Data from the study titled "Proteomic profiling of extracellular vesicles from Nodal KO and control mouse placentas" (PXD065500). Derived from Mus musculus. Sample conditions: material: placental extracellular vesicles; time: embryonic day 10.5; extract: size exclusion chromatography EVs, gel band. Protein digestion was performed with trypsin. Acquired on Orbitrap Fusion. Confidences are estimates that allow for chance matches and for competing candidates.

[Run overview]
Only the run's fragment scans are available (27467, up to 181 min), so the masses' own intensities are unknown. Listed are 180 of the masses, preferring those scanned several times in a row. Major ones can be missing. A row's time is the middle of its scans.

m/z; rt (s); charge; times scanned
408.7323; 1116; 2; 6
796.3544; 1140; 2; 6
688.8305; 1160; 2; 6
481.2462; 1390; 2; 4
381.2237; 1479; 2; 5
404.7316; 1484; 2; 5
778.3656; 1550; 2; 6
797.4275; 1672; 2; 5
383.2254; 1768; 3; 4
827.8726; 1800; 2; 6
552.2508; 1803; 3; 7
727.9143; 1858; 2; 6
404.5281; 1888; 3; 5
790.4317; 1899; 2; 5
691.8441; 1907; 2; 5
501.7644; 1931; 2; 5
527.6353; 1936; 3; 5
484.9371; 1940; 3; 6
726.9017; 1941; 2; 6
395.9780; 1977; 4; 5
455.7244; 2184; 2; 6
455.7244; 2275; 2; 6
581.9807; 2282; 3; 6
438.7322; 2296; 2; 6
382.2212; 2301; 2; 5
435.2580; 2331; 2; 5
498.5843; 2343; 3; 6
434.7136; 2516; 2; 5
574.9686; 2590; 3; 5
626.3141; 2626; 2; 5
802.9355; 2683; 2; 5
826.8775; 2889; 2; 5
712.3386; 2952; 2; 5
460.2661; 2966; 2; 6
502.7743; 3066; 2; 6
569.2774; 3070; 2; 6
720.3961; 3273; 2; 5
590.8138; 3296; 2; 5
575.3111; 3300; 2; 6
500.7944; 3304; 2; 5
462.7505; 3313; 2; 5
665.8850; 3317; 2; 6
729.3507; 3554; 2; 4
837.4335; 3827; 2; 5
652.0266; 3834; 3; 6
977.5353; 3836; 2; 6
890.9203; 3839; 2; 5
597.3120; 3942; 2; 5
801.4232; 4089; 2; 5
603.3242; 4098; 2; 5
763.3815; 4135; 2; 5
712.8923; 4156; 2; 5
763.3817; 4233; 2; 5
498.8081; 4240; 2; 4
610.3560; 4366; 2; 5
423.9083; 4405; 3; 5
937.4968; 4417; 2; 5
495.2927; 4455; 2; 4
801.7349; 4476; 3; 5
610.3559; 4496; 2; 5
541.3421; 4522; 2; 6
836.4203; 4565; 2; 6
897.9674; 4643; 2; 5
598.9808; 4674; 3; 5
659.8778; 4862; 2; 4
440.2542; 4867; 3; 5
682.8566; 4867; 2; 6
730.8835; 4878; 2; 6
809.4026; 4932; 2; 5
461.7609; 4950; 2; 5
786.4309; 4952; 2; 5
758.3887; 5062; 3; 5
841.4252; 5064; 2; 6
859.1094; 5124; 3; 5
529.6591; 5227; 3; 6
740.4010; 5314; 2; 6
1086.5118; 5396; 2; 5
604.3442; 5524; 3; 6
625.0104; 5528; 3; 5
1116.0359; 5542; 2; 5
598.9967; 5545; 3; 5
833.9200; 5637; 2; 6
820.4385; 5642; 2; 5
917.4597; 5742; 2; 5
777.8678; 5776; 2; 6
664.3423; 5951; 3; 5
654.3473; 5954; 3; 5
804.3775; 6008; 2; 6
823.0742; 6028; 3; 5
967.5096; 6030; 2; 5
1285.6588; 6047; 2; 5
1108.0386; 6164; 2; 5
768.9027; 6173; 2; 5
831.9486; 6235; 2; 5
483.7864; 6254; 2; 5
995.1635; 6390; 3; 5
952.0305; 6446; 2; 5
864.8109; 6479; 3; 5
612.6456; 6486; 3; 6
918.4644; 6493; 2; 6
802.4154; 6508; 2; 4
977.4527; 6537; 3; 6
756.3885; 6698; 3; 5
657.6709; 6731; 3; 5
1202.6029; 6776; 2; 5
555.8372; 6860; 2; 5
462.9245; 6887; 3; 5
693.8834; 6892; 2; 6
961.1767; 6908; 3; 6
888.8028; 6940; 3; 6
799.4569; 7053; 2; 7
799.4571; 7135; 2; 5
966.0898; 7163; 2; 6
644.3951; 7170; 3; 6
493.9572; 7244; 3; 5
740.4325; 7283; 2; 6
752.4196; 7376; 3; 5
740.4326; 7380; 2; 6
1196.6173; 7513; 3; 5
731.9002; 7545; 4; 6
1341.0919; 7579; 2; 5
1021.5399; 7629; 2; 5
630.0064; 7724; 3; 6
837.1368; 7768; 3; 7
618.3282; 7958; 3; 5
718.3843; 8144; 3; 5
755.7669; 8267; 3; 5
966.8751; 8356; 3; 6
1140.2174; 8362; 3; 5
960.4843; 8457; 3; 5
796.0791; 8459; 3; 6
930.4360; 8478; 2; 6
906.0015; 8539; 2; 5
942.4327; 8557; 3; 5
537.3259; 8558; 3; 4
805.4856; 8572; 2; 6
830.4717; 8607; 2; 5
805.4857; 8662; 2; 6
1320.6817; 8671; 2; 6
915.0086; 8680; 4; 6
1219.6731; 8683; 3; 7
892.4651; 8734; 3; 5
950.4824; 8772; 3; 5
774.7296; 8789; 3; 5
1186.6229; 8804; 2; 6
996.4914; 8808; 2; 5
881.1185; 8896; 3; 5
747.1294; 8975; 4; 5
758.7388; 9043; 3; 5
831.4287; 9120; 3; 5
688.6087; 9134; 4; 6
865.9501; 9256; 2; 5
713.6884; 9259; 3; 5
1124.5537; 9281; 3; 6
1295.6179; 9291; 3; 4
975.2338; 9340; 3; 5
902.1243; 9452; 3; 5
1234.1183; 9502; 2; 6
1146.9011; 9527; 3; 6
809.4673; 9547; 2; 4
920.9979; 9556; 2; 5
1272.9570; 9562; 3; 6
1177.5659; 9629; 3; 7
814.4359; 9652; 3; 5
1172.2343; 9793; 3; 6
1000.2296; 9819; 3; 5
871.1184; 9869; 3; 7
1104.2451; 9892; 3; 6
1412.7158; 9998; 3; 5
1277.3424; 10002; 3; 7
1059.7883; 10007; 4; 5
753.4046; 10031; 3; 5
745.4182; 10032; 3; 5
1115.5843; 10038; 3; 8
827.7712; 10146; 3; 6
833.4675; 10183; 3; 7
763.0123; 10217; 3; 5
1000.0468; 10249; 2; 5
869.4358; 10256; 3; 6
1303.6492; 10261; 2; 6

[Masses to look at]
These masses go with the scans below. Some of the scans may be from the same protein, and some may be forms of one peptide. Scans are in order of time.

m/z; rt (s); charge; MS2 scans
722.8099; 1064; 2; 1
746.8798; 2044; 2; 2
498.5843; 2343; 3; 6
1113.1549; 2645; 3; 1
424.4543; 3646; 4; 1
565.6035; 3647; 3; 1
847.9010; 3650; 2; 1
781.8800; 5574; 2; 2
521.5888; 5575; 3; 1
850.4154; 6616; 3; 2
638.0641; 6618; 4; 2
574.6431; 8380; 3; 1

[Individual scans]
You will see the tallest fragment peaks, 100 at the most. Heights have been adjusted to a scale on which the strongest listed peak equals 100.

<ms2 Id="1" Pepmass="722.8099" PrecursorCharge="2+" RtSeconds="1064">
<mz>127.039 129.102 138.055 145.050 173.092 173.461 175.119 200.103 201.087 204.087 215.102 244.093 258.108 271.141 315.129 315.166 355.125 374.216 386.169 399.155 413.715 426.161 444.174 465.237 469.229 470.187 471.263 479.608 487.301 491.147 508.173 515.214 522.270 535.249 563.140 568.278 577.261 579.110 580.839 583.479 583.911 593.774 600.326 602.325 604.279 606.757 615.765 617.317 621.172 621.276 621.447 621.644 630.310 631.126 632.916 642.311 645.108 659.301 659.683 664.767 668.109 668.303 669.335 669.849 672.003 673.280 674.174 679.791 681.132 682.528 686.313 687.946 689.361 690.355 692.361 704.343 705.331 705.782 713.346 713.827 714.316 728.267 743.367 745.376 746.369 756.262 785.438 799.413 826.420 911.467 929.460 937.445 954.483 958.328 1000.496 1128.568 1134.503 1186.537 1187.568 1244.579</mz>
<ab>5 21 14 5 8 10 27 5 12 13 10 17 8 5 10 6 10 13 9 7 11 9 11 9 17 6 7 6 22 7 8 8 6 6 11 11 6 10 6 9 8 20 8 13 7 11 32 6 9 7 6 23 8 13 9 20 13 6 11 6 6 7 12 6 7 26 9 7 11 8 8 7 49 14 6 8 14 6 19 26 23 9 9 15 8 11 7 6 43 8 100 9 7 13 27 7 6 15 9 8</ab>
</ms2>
Interpreted peaks:
y1 +R 175.119
y3 +AQ 374.216
y4 +I 487.301
y5 +D 602.325
y6 +S 689.361
y7 +H 826.420
y7^2 413.715
y8 +Q 954.483
y10^2 +C[+58.0055]D 615.765
y11^2 +D 673.280
b2 +VD 215.102
b4 +C[+58.0055]D 491.147
b6 +QH 756.262
b8 +SD 958.328
y8-NH3 937.445
y8-NH3^2 469.229
y10-H2O^2 606.757
y11-NH3^2 664.767
a6 728.267
y6+i 690.355
Candidate sequences:
* VDC[+58.0055]DQHSDIAQR	highly likely
From: Endoplasmic reticulum resident protein 44 (Erp44, Q9D1Q6)
Likely also present: AEDGAAPSPSSETPK/2 at m/z 722.33, with b2 201.087, b5 444.174, b6 515.214, y7 745.376, y9 929.460, y10 1000.496, y12 1128.568

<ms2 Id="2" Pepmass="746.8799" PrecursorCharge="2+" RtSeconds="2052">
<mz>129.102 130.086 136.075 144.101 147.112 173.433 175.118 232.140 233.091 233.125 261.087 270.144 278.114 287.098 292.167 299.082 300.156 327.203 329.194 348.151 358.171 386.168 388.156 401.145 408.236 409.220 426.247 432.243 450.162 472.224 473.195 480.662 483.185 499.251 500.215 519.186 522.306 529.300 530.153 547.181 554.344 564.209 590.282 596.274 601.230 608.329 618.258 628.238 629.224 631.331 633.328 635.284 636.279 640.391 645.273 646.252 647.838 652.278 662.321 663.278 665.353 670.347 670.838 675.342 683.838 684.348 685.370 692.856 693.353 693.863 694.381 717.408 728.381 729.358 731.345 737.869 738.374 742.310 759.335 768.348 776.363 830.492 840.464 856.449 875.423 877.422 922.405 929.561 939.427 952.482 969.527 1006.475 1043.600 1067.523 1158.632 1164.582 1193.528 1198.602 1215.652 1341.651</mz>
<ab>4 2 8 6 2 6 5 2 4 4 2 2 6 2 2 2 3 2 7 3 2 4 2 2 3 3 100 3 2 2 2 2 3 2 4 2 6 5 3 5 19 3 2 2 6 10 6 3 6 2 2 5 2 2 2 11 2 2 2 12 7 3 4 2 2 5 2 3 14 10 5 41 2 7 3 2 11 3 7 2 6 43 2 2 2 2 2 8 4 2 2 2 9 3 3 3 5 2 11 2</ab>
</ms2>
Interpreted peaks:
y1 +R 175.118
y2 +G 232.140
y3 +P 329.194
y4 +P 426.247
y5 +K 554.344
y6 +Y 717.408
y7 +I 830.492
y8 +V 929.561
y9 +N 1043.600
y9^2 522.306
y10 +D 1158.632
y11 +G 1215.652
y11^2 608.329
y12^2 +N 665.353
b2 +YN 278.114
b4 +GD 450.162
b5 +N 564.209
b6 +V 663.278
b7 +I 776.363
b8 +Y 939.427
b9 +K 1067.523
b10 +P 1164.582
y4-H2O 408.236
y4-NH3 409.220
b2-NH3 261.087
b5-NH3 547.181
b6-H2O 645.273
b6-NH3 646.252
b7-NH3 759.335
b8-NH3 922.405
a6 635.284
parent-H2O^2 737.869
parent-NH3^2 738.374
int(NGD) 287.098
int(YK) 292.167
int(NVI) 327.203
int(GDNV) 386.168
int(NGDN) 401.145
imm(Y) 136.075
a6+i 636.279
Candidate sequences:
* YNGDNVIYKPPGR	almost certain
From: Endoplasmic reticulum resident protein 44 (Erp44, Q9D1Q6)

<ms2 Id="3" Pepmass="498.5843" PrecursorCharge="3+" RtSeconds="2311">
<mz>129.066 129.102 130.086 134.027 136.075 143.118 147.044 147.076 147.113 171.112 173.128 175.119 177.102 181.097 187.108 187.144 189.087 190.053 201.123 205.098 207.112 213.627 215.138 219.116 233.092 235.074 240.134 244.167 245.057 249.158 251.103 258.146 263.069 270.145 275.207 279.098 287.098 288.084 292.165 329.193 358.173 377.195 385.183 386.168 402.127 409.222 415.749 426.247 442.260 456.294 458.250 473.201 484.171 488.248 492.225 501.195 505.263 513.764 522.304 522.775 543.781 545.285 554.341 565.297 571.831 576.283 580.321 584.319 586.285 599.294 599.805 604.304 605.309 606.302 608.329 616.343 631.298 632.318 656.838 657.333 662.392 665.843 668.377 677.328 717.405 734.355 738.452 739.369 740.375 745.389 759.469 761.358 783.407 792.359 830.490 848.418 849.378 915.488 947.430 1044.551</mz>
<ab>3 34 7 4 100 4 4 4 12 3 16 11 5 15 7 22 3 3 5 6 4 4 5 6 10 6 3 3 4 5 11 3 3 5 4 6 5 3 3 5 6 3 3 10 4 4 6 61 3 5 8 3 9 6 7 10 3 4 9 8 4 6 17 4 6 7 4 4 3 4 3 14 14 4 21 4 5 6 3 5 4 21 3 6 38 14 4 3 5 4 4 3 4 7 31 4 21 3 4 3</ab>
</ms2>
Against scan 2, this peptide measures about 0.99 Da heavier. Recurring here: that scan's y1, y3, y4, y5, y6, y7, y9^2 and y11^2. Moved by the same mass, divided by the ion's charge: scan 2's b2 to 279.098, y12^2 to 665.843.
Interpreted peaks:
y1 +R 175.119
y3 +PG 329.193
y4 +P 426.247
y4^2 213.627
y5 +K 554.341
y6 +Y 717.405
y7 +I 830.490
y7^2 415.749
y9^2 +NV 522.304
y11^2 +GD 608.329
y12^2 +N[Deamidated] 665.843
b2 +YN[Deamidated] 279.098
y4-NH3 409.222
y12-H2O^2 656.838
y12-NH3^2 657.333
a2 251.103
int(GDN) 287.098
int(N[Deamidated]GD) 288.084
int(YK) 292.165
int(GDNV) 386.168
int(N[Deamidated]GDN) 402.127
imm(Y) 136.075
Candidate sequences:
* YN[Deamidated]GDNVIYKPPGR	almost certain
From: Endoplasmic reticulum resident protein 44 (Erp44, Q9D1Q6)

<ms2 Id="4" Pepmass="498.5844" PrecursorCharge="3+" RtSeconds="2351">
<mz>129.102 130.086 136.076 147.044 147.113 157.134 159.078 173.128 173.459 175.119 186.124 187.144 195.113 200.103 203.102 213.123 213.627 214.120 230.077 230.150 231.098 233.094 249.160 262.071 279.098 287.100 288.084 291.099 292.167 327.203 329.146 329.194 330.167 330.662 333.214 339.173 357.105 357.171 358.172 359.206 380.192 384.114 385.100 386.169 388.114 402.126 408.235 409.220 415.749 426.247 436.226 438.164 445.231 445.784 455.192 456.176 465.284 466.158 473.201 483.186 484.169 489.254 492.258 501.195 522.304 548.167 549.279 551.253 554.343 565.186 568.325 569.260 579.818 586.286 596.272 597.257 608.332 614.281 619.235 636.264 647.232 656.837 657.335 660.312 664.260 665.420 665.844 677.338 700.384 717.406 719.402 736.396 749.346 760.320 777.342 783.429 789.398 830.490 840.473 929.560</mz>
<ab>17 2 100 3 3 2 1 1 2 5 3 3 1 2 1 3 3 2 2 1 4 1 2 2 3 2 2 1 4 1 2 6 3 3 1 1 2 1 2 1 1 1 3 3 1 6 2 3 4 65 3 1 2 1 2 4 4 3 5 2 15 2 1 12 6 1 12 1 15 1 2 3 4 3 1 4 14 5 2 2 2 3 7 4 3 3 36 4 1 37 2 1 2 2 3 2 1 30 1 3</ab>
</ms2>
Interpreted peaks:
y1 +R 175.119
y3 +PG 329.194
y4 +P 426.247
y4^2 213.627
y5 +K 554.343
y6 +Y 717.406
y6^2 359.206
y7 +I 830.490
y7^2 415.749
y8 +V 929.560
y8^2 465.284
y9^2 +N 522.304
y10^2 +D 579.818
y11^2 +G 608.332
y12^2 +N[Deamidated] 665.844
b2 +YN[Deamidated] 279.098
b5 +GDN 565.186
b6 +V 664.260
b7 +I 777.342
b12^2 660.312
y4-H2O 408.235
y4-NH3 409.220
y6-NH3 700.384
y12-H2O^2 656.837
y12-NH3^2 657.335
b2-NH3 262.071
b5-NH3 548.167
b6-NH3 647.232
b7-NH3 760.320
a6 636.264
a7 749.346
int(NV-CO) 186.124
int(PP) 195.113
int(NV) 214.120
int(DN) 230.077
int(GDN) 287.100
int(N[Deamidated]GD) 288.084
int(YK) 292.167
int(NVI) 327.203
int(DNV) 329.146
int(GDNV) 386.169
int(N[Deamidated]GDN) 402.126
imm(Y) 136.076
Candidate sequences:
* YN[Deamidated]GDNVIYKPPGR	less likely
From: Endoplasmic reticulum resident protein 44 (Erp44, Q9D1Q6), if the peptide is right

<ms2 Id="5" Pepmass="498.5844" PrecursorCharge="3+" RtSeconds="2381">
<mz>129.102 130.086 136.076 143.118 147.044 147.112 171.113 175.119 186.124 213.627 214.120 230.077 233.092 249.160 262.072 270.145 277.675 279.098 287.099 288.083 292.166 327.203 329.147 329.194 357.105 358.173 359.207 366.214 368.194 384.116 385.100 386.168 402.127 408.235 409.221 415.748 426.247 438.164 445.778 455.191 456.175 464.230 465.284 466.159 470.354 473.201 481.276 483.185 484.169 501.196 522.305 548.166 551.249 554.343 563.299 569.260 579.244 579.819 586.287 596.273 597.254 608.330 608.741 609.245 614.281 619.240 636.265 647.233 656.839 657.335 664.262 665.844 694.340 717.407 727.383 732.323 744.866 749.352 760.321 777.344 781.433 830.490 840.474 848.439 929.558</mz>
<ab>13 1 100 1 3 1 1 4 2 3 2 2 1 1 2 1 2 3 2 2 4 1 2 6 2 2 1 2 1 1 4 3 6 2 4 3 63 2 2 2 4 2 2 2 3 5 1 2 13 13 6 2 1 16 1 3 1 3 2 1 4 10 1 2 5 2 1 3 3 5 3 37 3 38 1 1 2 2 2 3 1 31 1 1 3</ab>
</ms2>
Interpreted peaks:
y1 +R 175.119
y3 +PG 329.194
y4 +P 426.247
y4^2 213.627
y5 +K 554.343
y5^2 277.675
y6 +Y 717.407
y6^2 359.207
y7 +I 830.490
y7^2 415.748
y8 +V 929.558
y8^2 465.284
y9^2 +N 522.305
y10^2 +D 579.819
y11^2 +G 608.330
y12^2 +N[Deamidated] 665.844
b2 +YN[Deamidated] 279.098
b6 664.262
b7 +I 777.344
y4-H2O 408.235
y4-NH3 409.221
y12-H2O^2 656.839
y12-NH3^2 657.335
b2-NH3 262.072
b5-NH3 548.166
b6-NH3 647.233
b7-NH3 760.321
a6 636.265
a7 749.352
int(NV-CO) 186.124
int(NV) 214.120
int(DN) 230.077
int(GDN) 287.099
int(N[Deamidated]GD) 288.083
int(YK) 292.166
int(NVI) 327.203
int(DNV) 329.147
int(GDNV) 386.168
int(N[Deamidated]GDN) 402.127
imm(Y) 136.076
Candidate sequences:
* YN[Deamidated]GDNVIYKPPGR	about even
From: Endoplasmic reticulum resident protein 44 (Erp44, Q9D1Q6), if the peptide is right

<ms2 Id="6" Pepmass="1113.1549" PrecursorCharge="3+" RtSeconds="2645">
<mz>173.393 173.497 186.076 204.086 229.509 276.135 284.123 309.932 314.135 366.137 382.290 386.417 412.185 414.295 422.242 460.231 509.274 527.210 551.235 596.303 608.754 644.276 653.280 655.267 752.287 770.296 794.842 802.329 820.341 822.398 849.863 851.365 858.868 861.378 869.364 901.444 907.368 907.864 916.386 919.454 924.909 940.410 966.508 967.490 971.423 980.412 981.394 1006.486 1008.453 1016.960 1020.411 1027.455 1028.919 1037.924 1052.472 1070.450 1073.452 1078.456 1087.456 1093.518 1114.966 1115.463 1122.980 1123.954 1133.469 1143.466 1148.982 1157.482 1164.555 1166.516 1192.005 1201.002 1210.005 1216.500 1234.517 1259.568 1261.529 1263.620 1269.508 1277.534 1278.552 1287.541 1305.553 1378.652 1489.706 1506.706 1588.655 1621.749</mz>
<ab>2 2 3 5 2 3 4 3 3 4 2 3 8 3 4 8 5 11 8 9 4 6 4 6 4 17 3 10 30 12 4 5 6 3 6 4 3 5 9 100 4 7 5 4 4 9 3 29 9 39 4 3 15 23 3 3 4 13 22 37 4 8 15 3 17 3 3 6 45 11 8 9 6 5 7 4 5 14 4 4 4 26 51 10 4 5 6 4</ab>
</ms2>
Interpreted peaks:
y3 +FQK 422.242
y4 +S 509.274
y5 +S 596.303
y7 +PE 822.398
y8 +P 919.454
y8^2 460.231
y9 +S 1006.486
y10 +S 1093.518
y11 +A 1164.555
y12 +V 1263.620
y13 +D 1378.652
y14 +Q 1506.706
y15 +D 1621.749
y19^2 1016.960
y20^2 +A 1052.472
y24^2 1259.568
b4 551.235
b7 +GPD 820.341
b10 +PTD 1133.469
b11 +T 1234.517
b12 +A 1305.553
b12^2 653.280
b15 +PGE 1588.655
b15^2 794.842
b16^2 +Q 858.868
b17^2 +D 916.386
b18^2 +Q 980.412
b19^2 +D 1037.924
b20^2 +V 1087.456
b21^2 +A 1122.980
b23^2 +SS 1210.005
y8-H2O 901.444
y19-NH3^2 1008.453
b7-H2O 802.329
b10-H2O 1115.463
b11-H2O 1216.500
b11-H2O^2 608.754
b12-H2O 1287.541
b12-H2O^2 644.276
b16-H2O^2 849.863
b17-H2O^2 907.368
b17-NH3^2 907.864
b19-H2O^2 1028.919
b20-H2O^2 1078.456
b22-H2O^2 1157.482
b23-H2O^2 1201.002
int(FQ) 276.135
int(PGE) 284.123
int(DPT) 314.135
int(PGEQ) 412.185
int(PGEQD) 527.210
int(PGEQDQ) 655.267
Candidate sequences:
* EFHHGPDPTDTAPGEQDQDVASSPPESSFQK	almost certain
From: Endoplasmic reticulum resident protein 44 (Erp44, Q9D1Q6)

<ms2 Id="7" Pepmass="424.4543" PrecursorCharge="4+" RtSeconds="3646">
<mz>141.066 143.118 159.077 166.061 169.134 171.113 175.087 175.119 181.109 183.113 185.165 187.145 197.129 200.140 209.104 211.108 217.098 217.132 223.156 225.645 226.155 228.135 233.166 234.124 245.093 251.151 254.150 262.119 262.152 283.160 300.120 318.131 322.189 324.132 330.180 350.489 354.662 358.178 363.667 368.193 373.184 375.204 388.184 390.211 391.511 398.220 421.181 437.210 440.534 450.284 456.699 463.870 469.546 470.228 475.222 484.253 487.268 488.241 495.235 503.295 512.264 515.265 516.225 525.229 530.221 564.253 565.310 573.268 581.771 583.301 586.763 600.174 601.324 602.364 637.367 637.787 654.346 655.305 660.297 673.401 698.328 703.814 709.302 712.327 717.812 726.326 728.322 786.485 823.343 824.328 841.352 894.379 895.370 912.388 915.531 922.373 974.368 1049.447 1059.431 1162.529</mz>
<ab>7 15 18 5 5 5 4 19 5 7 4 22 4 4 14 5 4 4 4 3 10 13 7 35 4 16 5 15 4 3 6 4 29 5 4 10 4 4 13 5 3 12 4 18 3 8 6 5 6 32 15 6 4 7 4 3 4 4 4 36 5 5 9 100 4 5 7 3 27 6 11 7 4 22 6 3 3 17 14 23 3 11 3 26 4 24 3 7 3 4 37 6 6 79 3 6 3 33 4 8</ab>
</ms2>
Interpreted peaks:
y1 +R 175.119
y2 +F 322.189
y3 +K 450.284
y3^2 225.645
y4 +D 565.310
y4^2 283.160
y5 +C[+58.0055] 726.326
y5^2 363.667
y6 +D 841.352
y6^2 421.181
y7 +A 912.388
y7^2 456.699
y8 +H 1049.447
y8^2 525.229
y8^3 350.489
y9 +L 1162.529
y9^2 581.771
y9^3 388.184
y10^2 +F 655.305
y10^3 437.210
y11^2 +N 712.327
y11^3 475.222
b2 +GT 159.077
y3-NH3^2 217.132
y5-NH3 709.302
y5-H2O^2 354.662
y6-H2O 823.343
y6-NH3 824.328
y7-H2O 894.379
y7-NH3 895.370
y8-H2O^2 516.225
y11-NH3^2 703.814
b2-H2O 141.066
b3-H2O 254.150
b4-H2O 368.193
b5-H2O 515.265
int(HA-CO) 181.109
int(IN-CO) 200.140
int(HA) 209.104
int(LH-CO) 223.156
int(IN) 228.135
int(NF-CO) 234.124
int(LH) 251.151
int(NF) 262.119
int(HAD) 324.132
int(INF) 375.204
int(FLH) 398.220
int(NFLH) 512.264
Candidate sequences:
* GTINFLHADC[+58.0055]DKFR	highly likely
From: Endoplasmic reticulum resident protein 44 (Erp44, Q9D1Q6)

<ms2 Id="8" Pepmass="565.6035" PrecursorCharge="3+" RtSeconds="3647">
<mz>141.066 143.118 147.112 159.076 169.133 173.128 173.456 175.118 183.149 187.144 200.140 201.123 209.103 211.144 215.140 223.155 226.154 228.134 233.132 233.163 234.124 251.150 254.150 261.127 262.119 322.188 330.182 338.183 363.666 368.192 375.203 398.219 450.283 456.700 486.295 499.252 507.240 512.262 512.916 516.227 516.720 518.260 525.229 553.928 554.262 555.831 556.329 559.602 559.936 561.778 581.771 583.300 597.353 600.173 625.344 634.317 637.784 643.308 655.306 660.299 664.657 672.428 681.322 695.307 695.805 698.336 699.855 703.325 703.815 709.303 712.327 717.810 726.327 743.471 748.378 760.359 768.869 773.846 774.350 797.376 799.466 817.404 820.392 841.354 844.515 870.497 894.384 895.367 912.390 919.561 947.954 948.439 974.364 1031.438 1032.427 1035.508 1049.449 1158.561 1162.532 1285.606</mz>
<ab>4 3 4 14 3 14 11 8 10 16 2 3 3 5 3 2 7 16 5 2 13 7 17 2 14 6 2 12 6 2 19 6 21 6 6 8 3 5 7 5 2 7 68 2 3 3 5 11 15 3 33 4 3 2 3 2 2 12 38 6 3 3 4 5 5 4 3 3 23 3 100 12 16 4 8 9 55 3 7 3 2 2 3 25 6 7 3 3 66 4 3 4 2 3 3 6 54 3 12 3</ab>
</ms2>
The same neutral mass as scan 7, at another charge and at about the same time. Recurring here: that scan's y7, y7^2, y8, y8^2, y9, y9^2, y10^2 and y11^2.
Interpreted peaks:
y1 +R 175.118
y2 +F 322.188
y3 +K 450.283
y5 +C[+58.0055]D 726.327
y5^2 363.666
y6 +D 841.354
y7 +A 912.390
y7^2 456.700
y8 +H 1049.449
y8^2 525.229
y9 +L 1162.532
y9^2 581.771
y10^2 +F 655.306
y11^2 +N 712.327
y12^2 +I 768.869
y12^3 512.916
b2 +GT 159.076
y5-NH3 709.303
y7-H2O 894.384
y7-NH3 895.367
y8-H2O 1031.438
y8-NH3 1032.427
y8-NH3^2 516.720
y11-H2O^2 703.325
y11-NH3^2 703.815
y12-NH3^2 760.359
b2-H2O 141.066
b3-H2O 254.150
b4-H2O 368.192
parent-H2O^3 559.602
int(TI-CO) 187.144
int(IN-CO) 200.140
int(HA) 209.103
int(TI) 215.140
int(LH-CO) 223.155
int(IN) 228.134
int(NF-CO) 234.124
int(LH) 251.150
int(NF) 262.119
int(INF) 375.203
int(FLH) 398.219
int(NFLH) 512.262
parent-H2O^3+i 559.936
Candidate sequences:
* GTINFLHADC[+58.0055]DKFR	highly likely
From: Endoplasmic reticulum resident protein 44 (Erp44, Q9D1Q6)

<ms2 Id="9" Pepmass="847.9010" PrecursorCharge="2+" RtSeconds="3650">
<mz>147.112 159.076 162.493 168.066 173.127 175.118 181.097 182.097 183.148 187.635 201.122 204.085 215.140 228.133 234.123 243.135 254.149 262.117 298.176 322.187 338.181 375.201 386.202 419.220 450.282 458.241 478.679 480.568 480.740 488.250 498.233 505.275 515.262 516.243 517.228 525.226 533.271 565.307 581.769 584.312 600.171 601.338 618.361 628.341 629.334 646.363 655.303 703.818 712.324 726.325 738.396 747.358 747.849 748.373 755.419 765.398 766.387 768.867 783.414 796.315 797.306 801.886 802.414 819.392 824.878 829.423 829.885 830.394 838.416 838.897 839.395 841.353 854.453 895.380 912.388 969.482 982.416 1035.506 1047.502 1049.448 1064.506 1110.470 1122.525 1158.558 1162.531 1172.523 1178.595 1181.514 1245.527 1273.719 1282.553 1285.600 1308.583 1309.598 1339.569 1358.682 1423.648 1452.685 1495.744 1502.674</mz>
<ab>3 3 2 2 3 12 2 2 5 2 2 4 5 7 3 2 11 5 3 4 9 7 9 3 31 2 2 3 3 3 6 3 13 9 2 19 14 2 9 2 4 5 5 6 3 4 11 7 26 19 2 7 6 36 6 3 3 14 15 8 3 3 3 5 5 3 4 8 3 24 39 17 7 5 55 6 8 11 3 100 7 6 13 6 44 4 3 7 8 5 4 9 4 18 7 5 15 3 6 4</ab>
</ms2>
Same neutral mass as scan 7, in a different charge state and at about the same time. Recurring here: that scan's y6, y7, y8, y8^2, y9, y9^2, y10^2 and y11^2.
Interpreted peaks:
y1 +R 175.118
y2 +F 322.187
y3 +K 450.282
y4 +D 565.307
y5 +C[+58.0055] 726.325
y6 +D 841.353
y7 +A 912.388
y8 +H 1049.448
y8^2 525.226
y9 +L 1162.531
y9^2 581.769
y10 +F 1309.598
y10^2 655.303
y11 +N 1423.648
y11^2 712.324
y12^2 +I 768.867
y13^2 +T 819.392
b2 +GT 159.076
b4 +IN 386.202
b5 +F 533.271
b6 +L 646.363
b7 +H 783.414
b8 +A 854.453
b9 +D 969.482
b11 +C[+58.0055]D 1245.527
y11-NH3^2 703.818
b3-H2O 254.149
b5-H2O 515.262
b5-NH3 516.243
b6-H2O 628.341
b6-NH3 629.334
b7-H2O 765.398
b7-NH3 766.387
b8-NH3^2 419.220
b13-H2O 1502.674
a5 505.275
a6 618.361
a7 755.419
parent-H2O^2 838.897
parent-NH3^2 839.395
int(TI) 215.140
int(IN) 228.133
int(NF-CO) 234.123
int(NF) 262.117
int(INF) 375.201
Candidate sequences:
* GTINFLHADC[+58.0055]DKFR	highly likely
From: Endoplasmic reticulum resident protein 44 (Erp44, Q9D1Q6)
Likely also present: SLPIYSPEKVEDYR/2 at m/z 848.43, with b2 201.122, b3 298.176, y2 338.181, y8 1035.506, y10 1285.600, b12 1358.682, y12 1495.744

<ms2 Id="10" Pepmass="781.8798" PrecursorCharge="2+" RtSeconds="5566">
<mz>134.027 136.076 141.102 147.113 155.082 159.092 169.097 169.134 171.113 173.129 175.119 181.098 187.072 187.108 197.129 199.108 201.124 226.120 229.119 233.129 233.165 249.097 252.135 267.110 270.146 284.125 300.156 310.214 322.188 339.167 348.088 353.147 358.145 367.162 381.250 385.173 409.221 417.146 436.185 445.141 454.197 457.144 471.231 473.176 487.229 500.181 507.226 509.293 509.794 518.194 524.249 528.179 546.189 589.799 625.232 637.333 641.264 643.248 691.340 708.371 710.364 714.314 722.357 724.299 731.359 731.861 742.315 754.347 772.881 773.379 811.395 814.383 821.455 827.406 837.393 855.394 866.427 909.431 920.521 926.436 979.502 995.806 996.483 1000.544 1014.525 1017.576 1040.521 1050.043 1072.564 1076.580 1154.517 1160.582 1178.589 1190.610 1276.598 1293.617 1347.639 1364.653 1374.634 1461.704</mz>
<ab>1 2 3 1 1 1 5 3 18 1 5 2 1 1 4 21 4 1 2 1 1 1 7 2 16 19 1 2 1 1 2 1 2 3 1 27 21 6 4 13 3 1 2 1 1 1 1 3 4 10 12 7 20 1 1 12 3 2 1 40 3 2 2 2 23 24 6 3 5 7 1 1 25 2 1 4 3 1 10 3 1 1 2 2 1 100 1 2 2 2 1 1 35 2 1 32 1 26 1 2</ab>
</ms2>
Interpreted peaks:
y1 +R 175.119
y2 +F 322.188
y3 +S 409.221
y4 +D 524.249
y5 +I 637.333
y6 +A 708.371
y7 +I 821.455
y8 +V 920.521
y9 +P 1017.576
y9^2 509.293
y10 +C[+58.0055] 1178.589
y10^2 589.799
y11 +D 1293.617
y12 +A 1364.653
y13 +P 1461.704
y13^2 731.359
b2 +TP 199.108
b3 +A 270.146
b4 +D 385.173
b5 +C[+58.0055] 546.189
b6 +P 643.248
b7 +V 742.315
b8 +I 855.394
b9 +A 926.436
y4-NH3 507.226
y6-NH3 691.340
y9-NH3 1000.544
y10-H2O 1160.582
y11-NH3 1276.598
y12-NH3 1347.639
y13-H2O^2 722.357
b2-H2O 181.098
b3-H2O 252.135
b4-H2O 367.162
b5-H2O 528.179
b6-H2O 625.232
b7-H2O 724.299
b8-H2O 837.393
a2 171.113
a5 518.194
a7 714.314
a8 827.406
parent-H2O^2 772.881
int(PA-CO) 141.102
int(PA) 169.097
int(PV-CO) 169.134
int(AD) 187.072
int(PV) 197.129
int(ID-CO) 201.124
int(ID) 229.119
int(PAD) 284.125
int(AID) 300.156
int(PVI) 310.214
int(ADC[+58.0055]) 348.088
int(C[+58.0055]PV) 358.145
int(PVIA) 381.250
int(PADC[+58.0055]) 445.141
int(C[+58.0055]PVI) 471.231
int(DC[+58.0055]PV) 473.176
int(PADC[+58.0055]PV) 641.264
y9^2+i 509.794
y13^2+i 731.861
parent-H2O^2+i 773.379
Candidate sequences:
* TPADC[+58.0055]PVIAIDSFR	highly likely
From: Endoplasmic reticulum resident protein 44 (Erp44, Q9D1Q6)

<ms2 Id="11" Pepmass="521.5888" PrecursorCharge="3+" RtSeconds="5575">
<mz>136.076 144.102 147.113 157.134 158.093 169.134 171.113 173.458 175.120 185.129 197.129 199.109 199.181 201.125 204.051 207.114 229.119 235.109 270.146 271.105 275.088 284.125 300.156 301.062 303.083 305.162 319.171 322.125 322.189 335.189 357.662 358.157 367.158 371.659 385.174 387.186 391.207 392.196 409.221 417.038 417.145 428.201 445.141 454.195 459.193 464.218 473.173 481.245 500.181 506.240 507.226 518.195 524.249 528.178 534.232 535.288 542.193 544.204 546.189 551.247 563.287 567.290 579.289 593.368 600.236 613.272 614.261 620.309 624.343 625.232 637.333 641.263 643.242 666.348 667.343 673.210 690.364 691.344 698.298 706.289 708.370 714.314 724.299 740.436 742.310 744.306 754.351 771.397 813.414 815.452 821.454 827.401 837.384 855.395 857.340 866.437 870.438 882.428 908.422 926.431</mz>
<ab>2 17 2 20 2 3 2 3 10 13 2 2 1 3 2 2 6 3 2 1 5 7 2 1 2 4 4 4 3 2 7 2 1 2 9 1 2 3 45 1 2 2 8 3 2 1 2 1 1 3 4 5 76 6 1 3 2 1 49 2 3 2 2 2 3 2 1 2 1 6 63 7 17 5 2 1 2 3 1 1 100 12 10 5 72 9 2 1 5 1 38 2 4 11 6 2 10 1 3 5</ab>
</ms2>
The same neutral mass as scan 10, at another charge and at about the same time. The peaks in common include scan 10's b9, y1, y2, y3, y4, y5, y6 and y7.
Interpreted peaks:
y1 +R 175.120
y2 +F 322.189
y3 +S 409.221
y4 +D 524.249
y5 +I 637.333
y5^2 319.171
y6 +A 708.370
y7 +I 821.454
b2 +TP 199.109
b3 +A 270.146
b4 +D 385.174
b5 +C[+58.0055] 546.189
b6 +P 643.242
b7 +V 742.310
b8 +I 855.395
b9 +A 926.431
y1-NH3 158.093
y2-NH3 305.162
y3-H2O 391.207
y3-NH3 392.196
y4-H2O 506.240
y4-NH3 507.226
y5-NH3 620.309
y6-H2O 690.364
y6-NH3 691.344
b4-H2O 367.158
b5-H2O 528.178
b6-H2O 625.232
b7-H2O 724.299
b8-H2O 837.384
b9-H2O 908.422
a2 171.113
a5 518.195
a7 714.314
a8 827.401
int(IA-CO) 157.134
int(PV-CO) 169.134
int(IA) 185.129
int(PV) 197.129
int(ID-CO) 201.125
int(SF-CO) 207.114
int(ID) 229.119
int(SF) 235.109
int(PAD) 284.125
int(AID) 300.156
int(AIDS) 387.186
int(PADC[+58.0055]) 445.141
int(DC[+58.0055]PV) 473.173
int(PADC[+58.0055]P) 542.193
int(PADC[+58.0055]PV) 641.263
Candidate sequences:
* TPADC[+58.0055]PVIAIDSFR	highly likely
From: Endoplasmic reticulum resident protein 44 (Erp44, Q9D1Q6)

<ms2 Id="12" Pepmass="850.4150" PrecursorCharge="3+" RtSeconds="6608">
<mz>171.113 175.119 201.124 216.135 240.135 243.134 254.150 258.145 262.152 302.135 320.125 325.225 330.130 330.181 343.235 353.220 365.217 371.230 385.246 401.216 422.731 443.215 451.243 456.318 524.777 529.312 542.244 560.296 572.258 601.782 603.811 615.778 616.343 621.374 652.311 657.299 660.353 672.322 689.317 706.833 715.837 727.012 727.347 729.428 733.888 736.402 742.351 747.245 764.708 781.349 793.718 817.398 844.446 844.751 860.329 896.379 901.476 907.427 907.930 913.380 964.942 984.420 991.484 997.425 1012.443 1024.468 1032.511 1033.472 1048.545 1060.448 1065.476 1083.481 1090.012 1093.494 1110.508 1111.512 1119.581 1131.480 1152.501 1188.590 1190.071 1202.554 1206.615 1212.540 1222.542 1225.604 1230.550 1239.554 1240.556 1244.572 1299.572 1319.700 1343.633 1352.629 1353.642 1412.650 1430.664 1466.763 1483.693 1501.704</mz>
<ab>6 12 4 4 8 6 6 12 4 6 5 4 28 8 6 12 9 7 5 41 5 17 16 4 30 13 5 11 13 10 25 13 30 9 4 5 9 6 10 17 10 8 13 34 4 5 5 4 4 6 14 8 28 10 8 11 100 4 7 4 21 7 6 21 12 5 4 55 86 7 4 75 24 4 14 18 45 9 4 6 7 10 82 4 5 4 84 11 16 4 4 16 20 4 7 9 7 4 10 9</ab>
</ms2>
Interpreted peaks:
y1 +R 175.119
y3 +PE 401.216
y4 +K 529.312
y5 +S 616.343
y6 +L 729.428
y6^2 365.217
y7^2 +D 422.731
y8 +G 901.476
y8^2 451.243
y9 +F 1048.545
y9^2 524.777
y10 +A 1119.581
y10^2 560.296
y11 +S 1206.615
y11^2 603.811
y12 +L 1319.700
y12^2 660.353
y13 +F 1466.763
y13^2 733.888
y16^2 +DC[+58.0055]A 907.427
y17^2 +D 964.942
y18^2 +H 1033.472
y19^2 +L 1090.012
y20^3 +I 764.708
y21^2 +S 1190.071
y21^3 793.718
y22^3 +A 817.398
b2 +VA 171.113
b3 +S 258.145
b4 +I 371.230
b6 +LH 621.374
b7 +D 736.402
b9 +DC[+58.0055] 1012.443
b10 +A 1083.481
b10^2 542.244
b11 +F 1230.550
b11^2 615.778
b12 +L 1343.633
b12^2 672.322
b13 +S 1430.664
b13^2 715.837
b14 +A 1501.704
y18-H2O^2 1024.468
b3-H2O 240.135
b4-H2O 353.220
b10-H2O 1065.476
b11-H2O 1212.540
b13-H2O 1412.650
b13-H2O^2 706.833
b14-H2O 1483.693
b14-H2O^2 742.351
a4 343.235
a11 1202.554
parent-NH3^3 844.751
int(SI) 201.124
int(SK) 216.135
int(FGD) 320.125
int(ASIL) 385.246
y16^2+i 907.930
Candidate sequences:
* VASILHDDC[+58.0055]AFLSAFGDLSKPER	highly likely
From: Endoplasmic reticulum resident protein 44 (Erp44, Q9D1Q6)

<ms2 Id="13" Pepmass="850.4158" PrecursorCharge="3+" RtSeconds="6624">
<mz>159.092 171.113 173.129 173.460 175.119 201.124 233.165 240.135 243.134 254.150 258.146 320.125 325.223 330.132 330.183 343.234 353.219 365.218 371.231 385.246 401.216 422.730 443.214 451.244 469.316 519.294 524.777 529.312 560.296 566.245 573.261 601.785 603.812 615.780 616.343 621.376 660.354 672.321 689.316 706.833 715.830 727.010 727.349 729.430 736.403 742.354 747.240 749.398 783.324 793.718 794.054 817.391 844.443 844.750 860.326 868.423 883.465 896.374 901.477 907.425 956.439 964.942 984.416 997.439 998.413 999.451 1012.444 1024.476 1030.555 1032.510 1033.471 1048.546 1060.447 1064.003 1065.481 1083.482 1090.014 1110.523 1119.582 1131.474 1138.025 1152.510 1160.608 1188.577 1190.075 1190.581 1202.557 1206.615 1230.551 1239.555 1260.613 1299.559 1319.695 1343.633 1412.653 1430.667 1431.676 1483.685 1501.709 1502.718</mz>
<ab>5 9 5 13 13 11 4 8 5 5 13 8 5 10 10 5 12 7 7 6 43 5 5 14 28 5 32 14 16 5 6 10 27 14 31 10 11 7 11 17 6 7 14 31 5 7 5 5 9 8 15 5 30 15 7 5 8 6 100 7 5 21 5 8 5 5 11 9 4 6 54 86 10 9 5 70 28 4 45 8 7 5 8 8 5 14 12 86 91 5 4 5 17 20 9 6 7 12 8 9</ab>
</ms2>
Same precursor as scan 12 and at about the same time. Recurring here: scan 12's y12^2, y16^2, y17^2, y18^2, y19^2, y21^2, y21^3 and y22^3.
Interpreted peaks:
y1 +R 175.119
y3 +PE 401.216
y4 +K 529.312
y5 +S 616.343
y6 +L 729.430
y6^2 365.218
y7^2 +D 422.730
y8 +G 901.477
y8^2 451.244
y9 +F 1048.546
y9^2 524.777
y10 +A 1119.582
y10^2 560.296
y11 +S 1206.615
y11^2 603.812
y12 +L 1319.695
y12^2 660.354
y16^2 907.425
y17^2 +D 964.942
y18^2 +H 1033.471
y19^2 +L 1090.014
y21^2 +SI 1190.075
y21^3 793.718
y22^3 +A 817.391
b2 +VA 171.113
b3 +S 258.146
b4 +I 371.231
b6 +LH 621.376
b7 +D 736.403
b9 +DC[+58.0055] 1012.444
b10 +A 1083.482
b11 +F 1230.551
b11^2 615.780
b12 +L 1343.633
b12^2 672.321
b13 +S 1430.667
b14 +A 1501.709
y8-H2O 883.465
b3-H2O 240.135
b4-H2O 353.219
b13-H2O 1412.653
b13-H2O^2 706.833
b14-H2O 1483.685
b14-H2O^2 742.354
a4 343.234
a11 1202.557
parent-NH3^3 844.750
int(SI-CO) 173.129
int(SI) 201.124
int(FGD) 320.125
int(ASIL) 385.246
y21^3+i 794.054
b13+i 1431.676
b14+i 1502.718
Candidate sequences:
* VASILHDDC[+58.0055]AFLSAFGDLSKPER	highly likely
From: Endoplasmic reticulum resident protein 44 (Erp44, Q9D1Q6)

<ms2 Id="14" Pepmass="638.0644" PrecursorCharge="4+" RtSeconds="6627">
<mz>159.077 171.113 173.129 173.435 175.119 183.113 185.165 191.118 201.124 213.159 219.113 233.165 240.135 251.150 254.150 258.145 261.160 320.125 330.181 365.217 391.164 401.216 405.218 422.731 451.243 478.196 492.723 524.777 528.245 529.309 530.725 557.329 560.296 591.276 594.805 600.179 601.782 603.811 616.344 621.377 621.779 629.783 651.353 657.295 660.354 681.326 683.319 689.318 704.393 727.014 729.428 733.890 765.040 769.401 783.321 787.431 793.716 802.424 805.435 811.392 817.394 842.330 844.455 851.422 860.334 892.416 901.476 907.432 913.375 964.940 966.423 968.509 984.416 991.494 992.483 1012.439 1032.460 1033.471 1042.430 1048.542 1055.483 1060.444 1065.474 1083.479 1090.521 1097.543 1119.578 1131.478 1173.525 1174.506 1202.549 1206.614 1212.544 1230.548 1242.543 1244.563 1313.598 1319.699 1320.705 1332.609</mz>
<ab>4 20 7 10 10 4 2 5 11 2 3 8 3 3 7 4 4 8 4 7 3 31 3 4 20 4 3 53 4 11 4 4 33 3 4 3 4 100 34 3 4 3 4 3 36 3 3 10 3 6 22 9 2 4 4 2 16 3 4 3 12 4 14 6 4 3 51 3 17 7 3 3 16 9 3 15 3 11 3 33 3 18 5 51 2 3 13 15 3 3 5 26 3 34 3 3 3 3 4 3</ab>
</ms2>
Same neutral mass as scan 13, in a different charge state and at about the same time. Shared peaks include scan 13's y11^2, y12, y12^2, y16^2, y17^2, y18^2, y21^3 and y22^3.
Interpreted peaks:
y1 +R 175.119
y3 +PE 401.216
y4 +K 529.309
y5 +S 616.344
y6 +L 729.428
y6^2 365.217
y7 +D 844.455
y7^2 422.731
y8 +G 901.476
y8^2 451.243
y9 +F 1048.542
y9^2 524.777
y10 +A 1119.578
y10^2 560.296
y11 +S 1206.614
y11^2 603.811
y12 +L 1319.699
y12^2 660.354
y13^2 +F 733.890
y14^2 +A 769.401
y16^2 +DC[+58.0055] 907.432
y17^2 +D 964.940
y18^2 +H 1033.471
y18^3 689.318
y19^3 +L 727.014
y21^3 +SI 793.716
y22^3 +A 817.394
b2 +VA 171.113
b3 +S 258.145
b6 +ILH 621.377
b8 +DD 851.422
b9 +C[+58.0055] 1012.439
b10 +A 1083.479
b11 +F 1230.548
y11-H2O^2 594.805
y12-H2O^2 651.353
b3-H2O 240.135
b10-H2O 1065.474
b11-H2O 1212.544
a10 1055.483
a11 1202.549
int(AS) 159.077
int(SI-CO) 173.129
int(SI-H2O) 183.113
int(AF-CO) 191.118
int(SI) 201.124
int(AF) 219.113
int(FL-CO) 233.165
int(LH) 251.150
int(FL) 261.160
int(FGD) 320.125
int(AFGD) 391.164
y12+i 1320.705
Candidate sequences:
* VASILHDDC[+58.0055]AFLSAFGDLSKPER	highly likely
From: Endoplasmic reticulum resident protein 44 (Erp44, Q9D1Q6)

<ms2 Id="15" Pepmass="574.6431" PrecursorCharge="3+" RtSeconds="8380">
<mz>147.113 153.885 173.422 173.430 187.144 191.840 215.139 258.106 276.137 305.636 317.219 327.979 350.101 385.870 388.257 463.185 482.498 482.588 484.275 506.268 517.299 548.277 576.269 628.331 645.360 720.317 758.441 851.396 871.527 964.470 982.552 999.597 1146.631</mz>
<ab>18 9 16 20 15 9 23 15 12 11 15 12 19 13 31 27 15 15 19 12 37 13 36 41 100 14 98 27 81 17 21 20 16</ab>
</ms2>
Interpreted peaks:
y1 +K 147.113
y3 +GI 317.219
y4 +A 388.257
y5 +E 517.299
y6 +Q 645.360
y7 +L 758.441
y8 +L 871.527
y9 +Q 999.597
b2 +IT 215.139
b4 +SC[+58.0055] 463.185
b5 +I 576.269
b7 +FQ 851.396
b8 +L 964.470
y6-NH3 628.331
y9-NH3 982.552
a2 187.144
a5 548.277
int(QE) 258.106
int(FQ) 276.137
int(TSC[+58.0055]) 350.101
int(LLQE) 484.275
Candidate sequences:
* ITSC[+58.0055]IFQLLQEAGIK	highly likely
From: Bifunctional phosphoribosylaminoimidazole carboxylase/phosphoribosylaminoimidazole succinocarboxamide synthetase (Paics, Q9DCL9)

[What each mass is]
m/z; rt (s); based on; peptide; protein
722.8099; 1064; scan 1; VDC[+58.0055]DQHSDIAQR; Erp44
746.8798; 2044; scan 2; YNGDNVIYKPPGR; Erp44
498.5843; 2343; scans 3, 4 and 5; YN[Deamidated]GDNVIYKPPGR; Erp44
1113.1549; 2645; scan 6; EFHHGPDPTDTAPGEQDQDVASSPPESSFQK; Erp44
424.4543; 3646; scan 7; GTINFLHADC[+58.0055]DKFR; Erp44
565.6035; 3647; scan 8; GTINFLHADC[+58.0055]DKFR; Erp44
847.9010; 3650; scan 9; GTINFLHADC[+58.0055]DKFR; Erp44
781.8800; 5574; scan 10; TPADC[+58.0055]PVIAIDSFR; Erp44
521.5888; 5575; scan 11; TPADC[+58.0055]PVIAIDSFR; Erp44
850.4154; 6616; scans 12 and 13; VASILHDDC[+58.0055]AFLSAFGDLSKPER; Erp44
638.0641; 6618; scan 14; VASILHDDC[+58.0055]AFLSAFGDLSKPER; Erp44
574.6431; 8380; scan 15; ITSC[+58.0055]IFQLLQEAGIK; Paics

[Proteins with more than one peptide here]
- Scans 1, 2, 3, 6, 7, 8, 9, 10, 11, 12, 13 and 14: 6 peptides of Endoplasmic reticulum resident protein 44 (Erp44, Q9D1Q6). These scans cover residues 90-101, 181-216, 292-305, 314-327 and 359-389 of its 406 residues. Scans 4 and 5 may belong here too.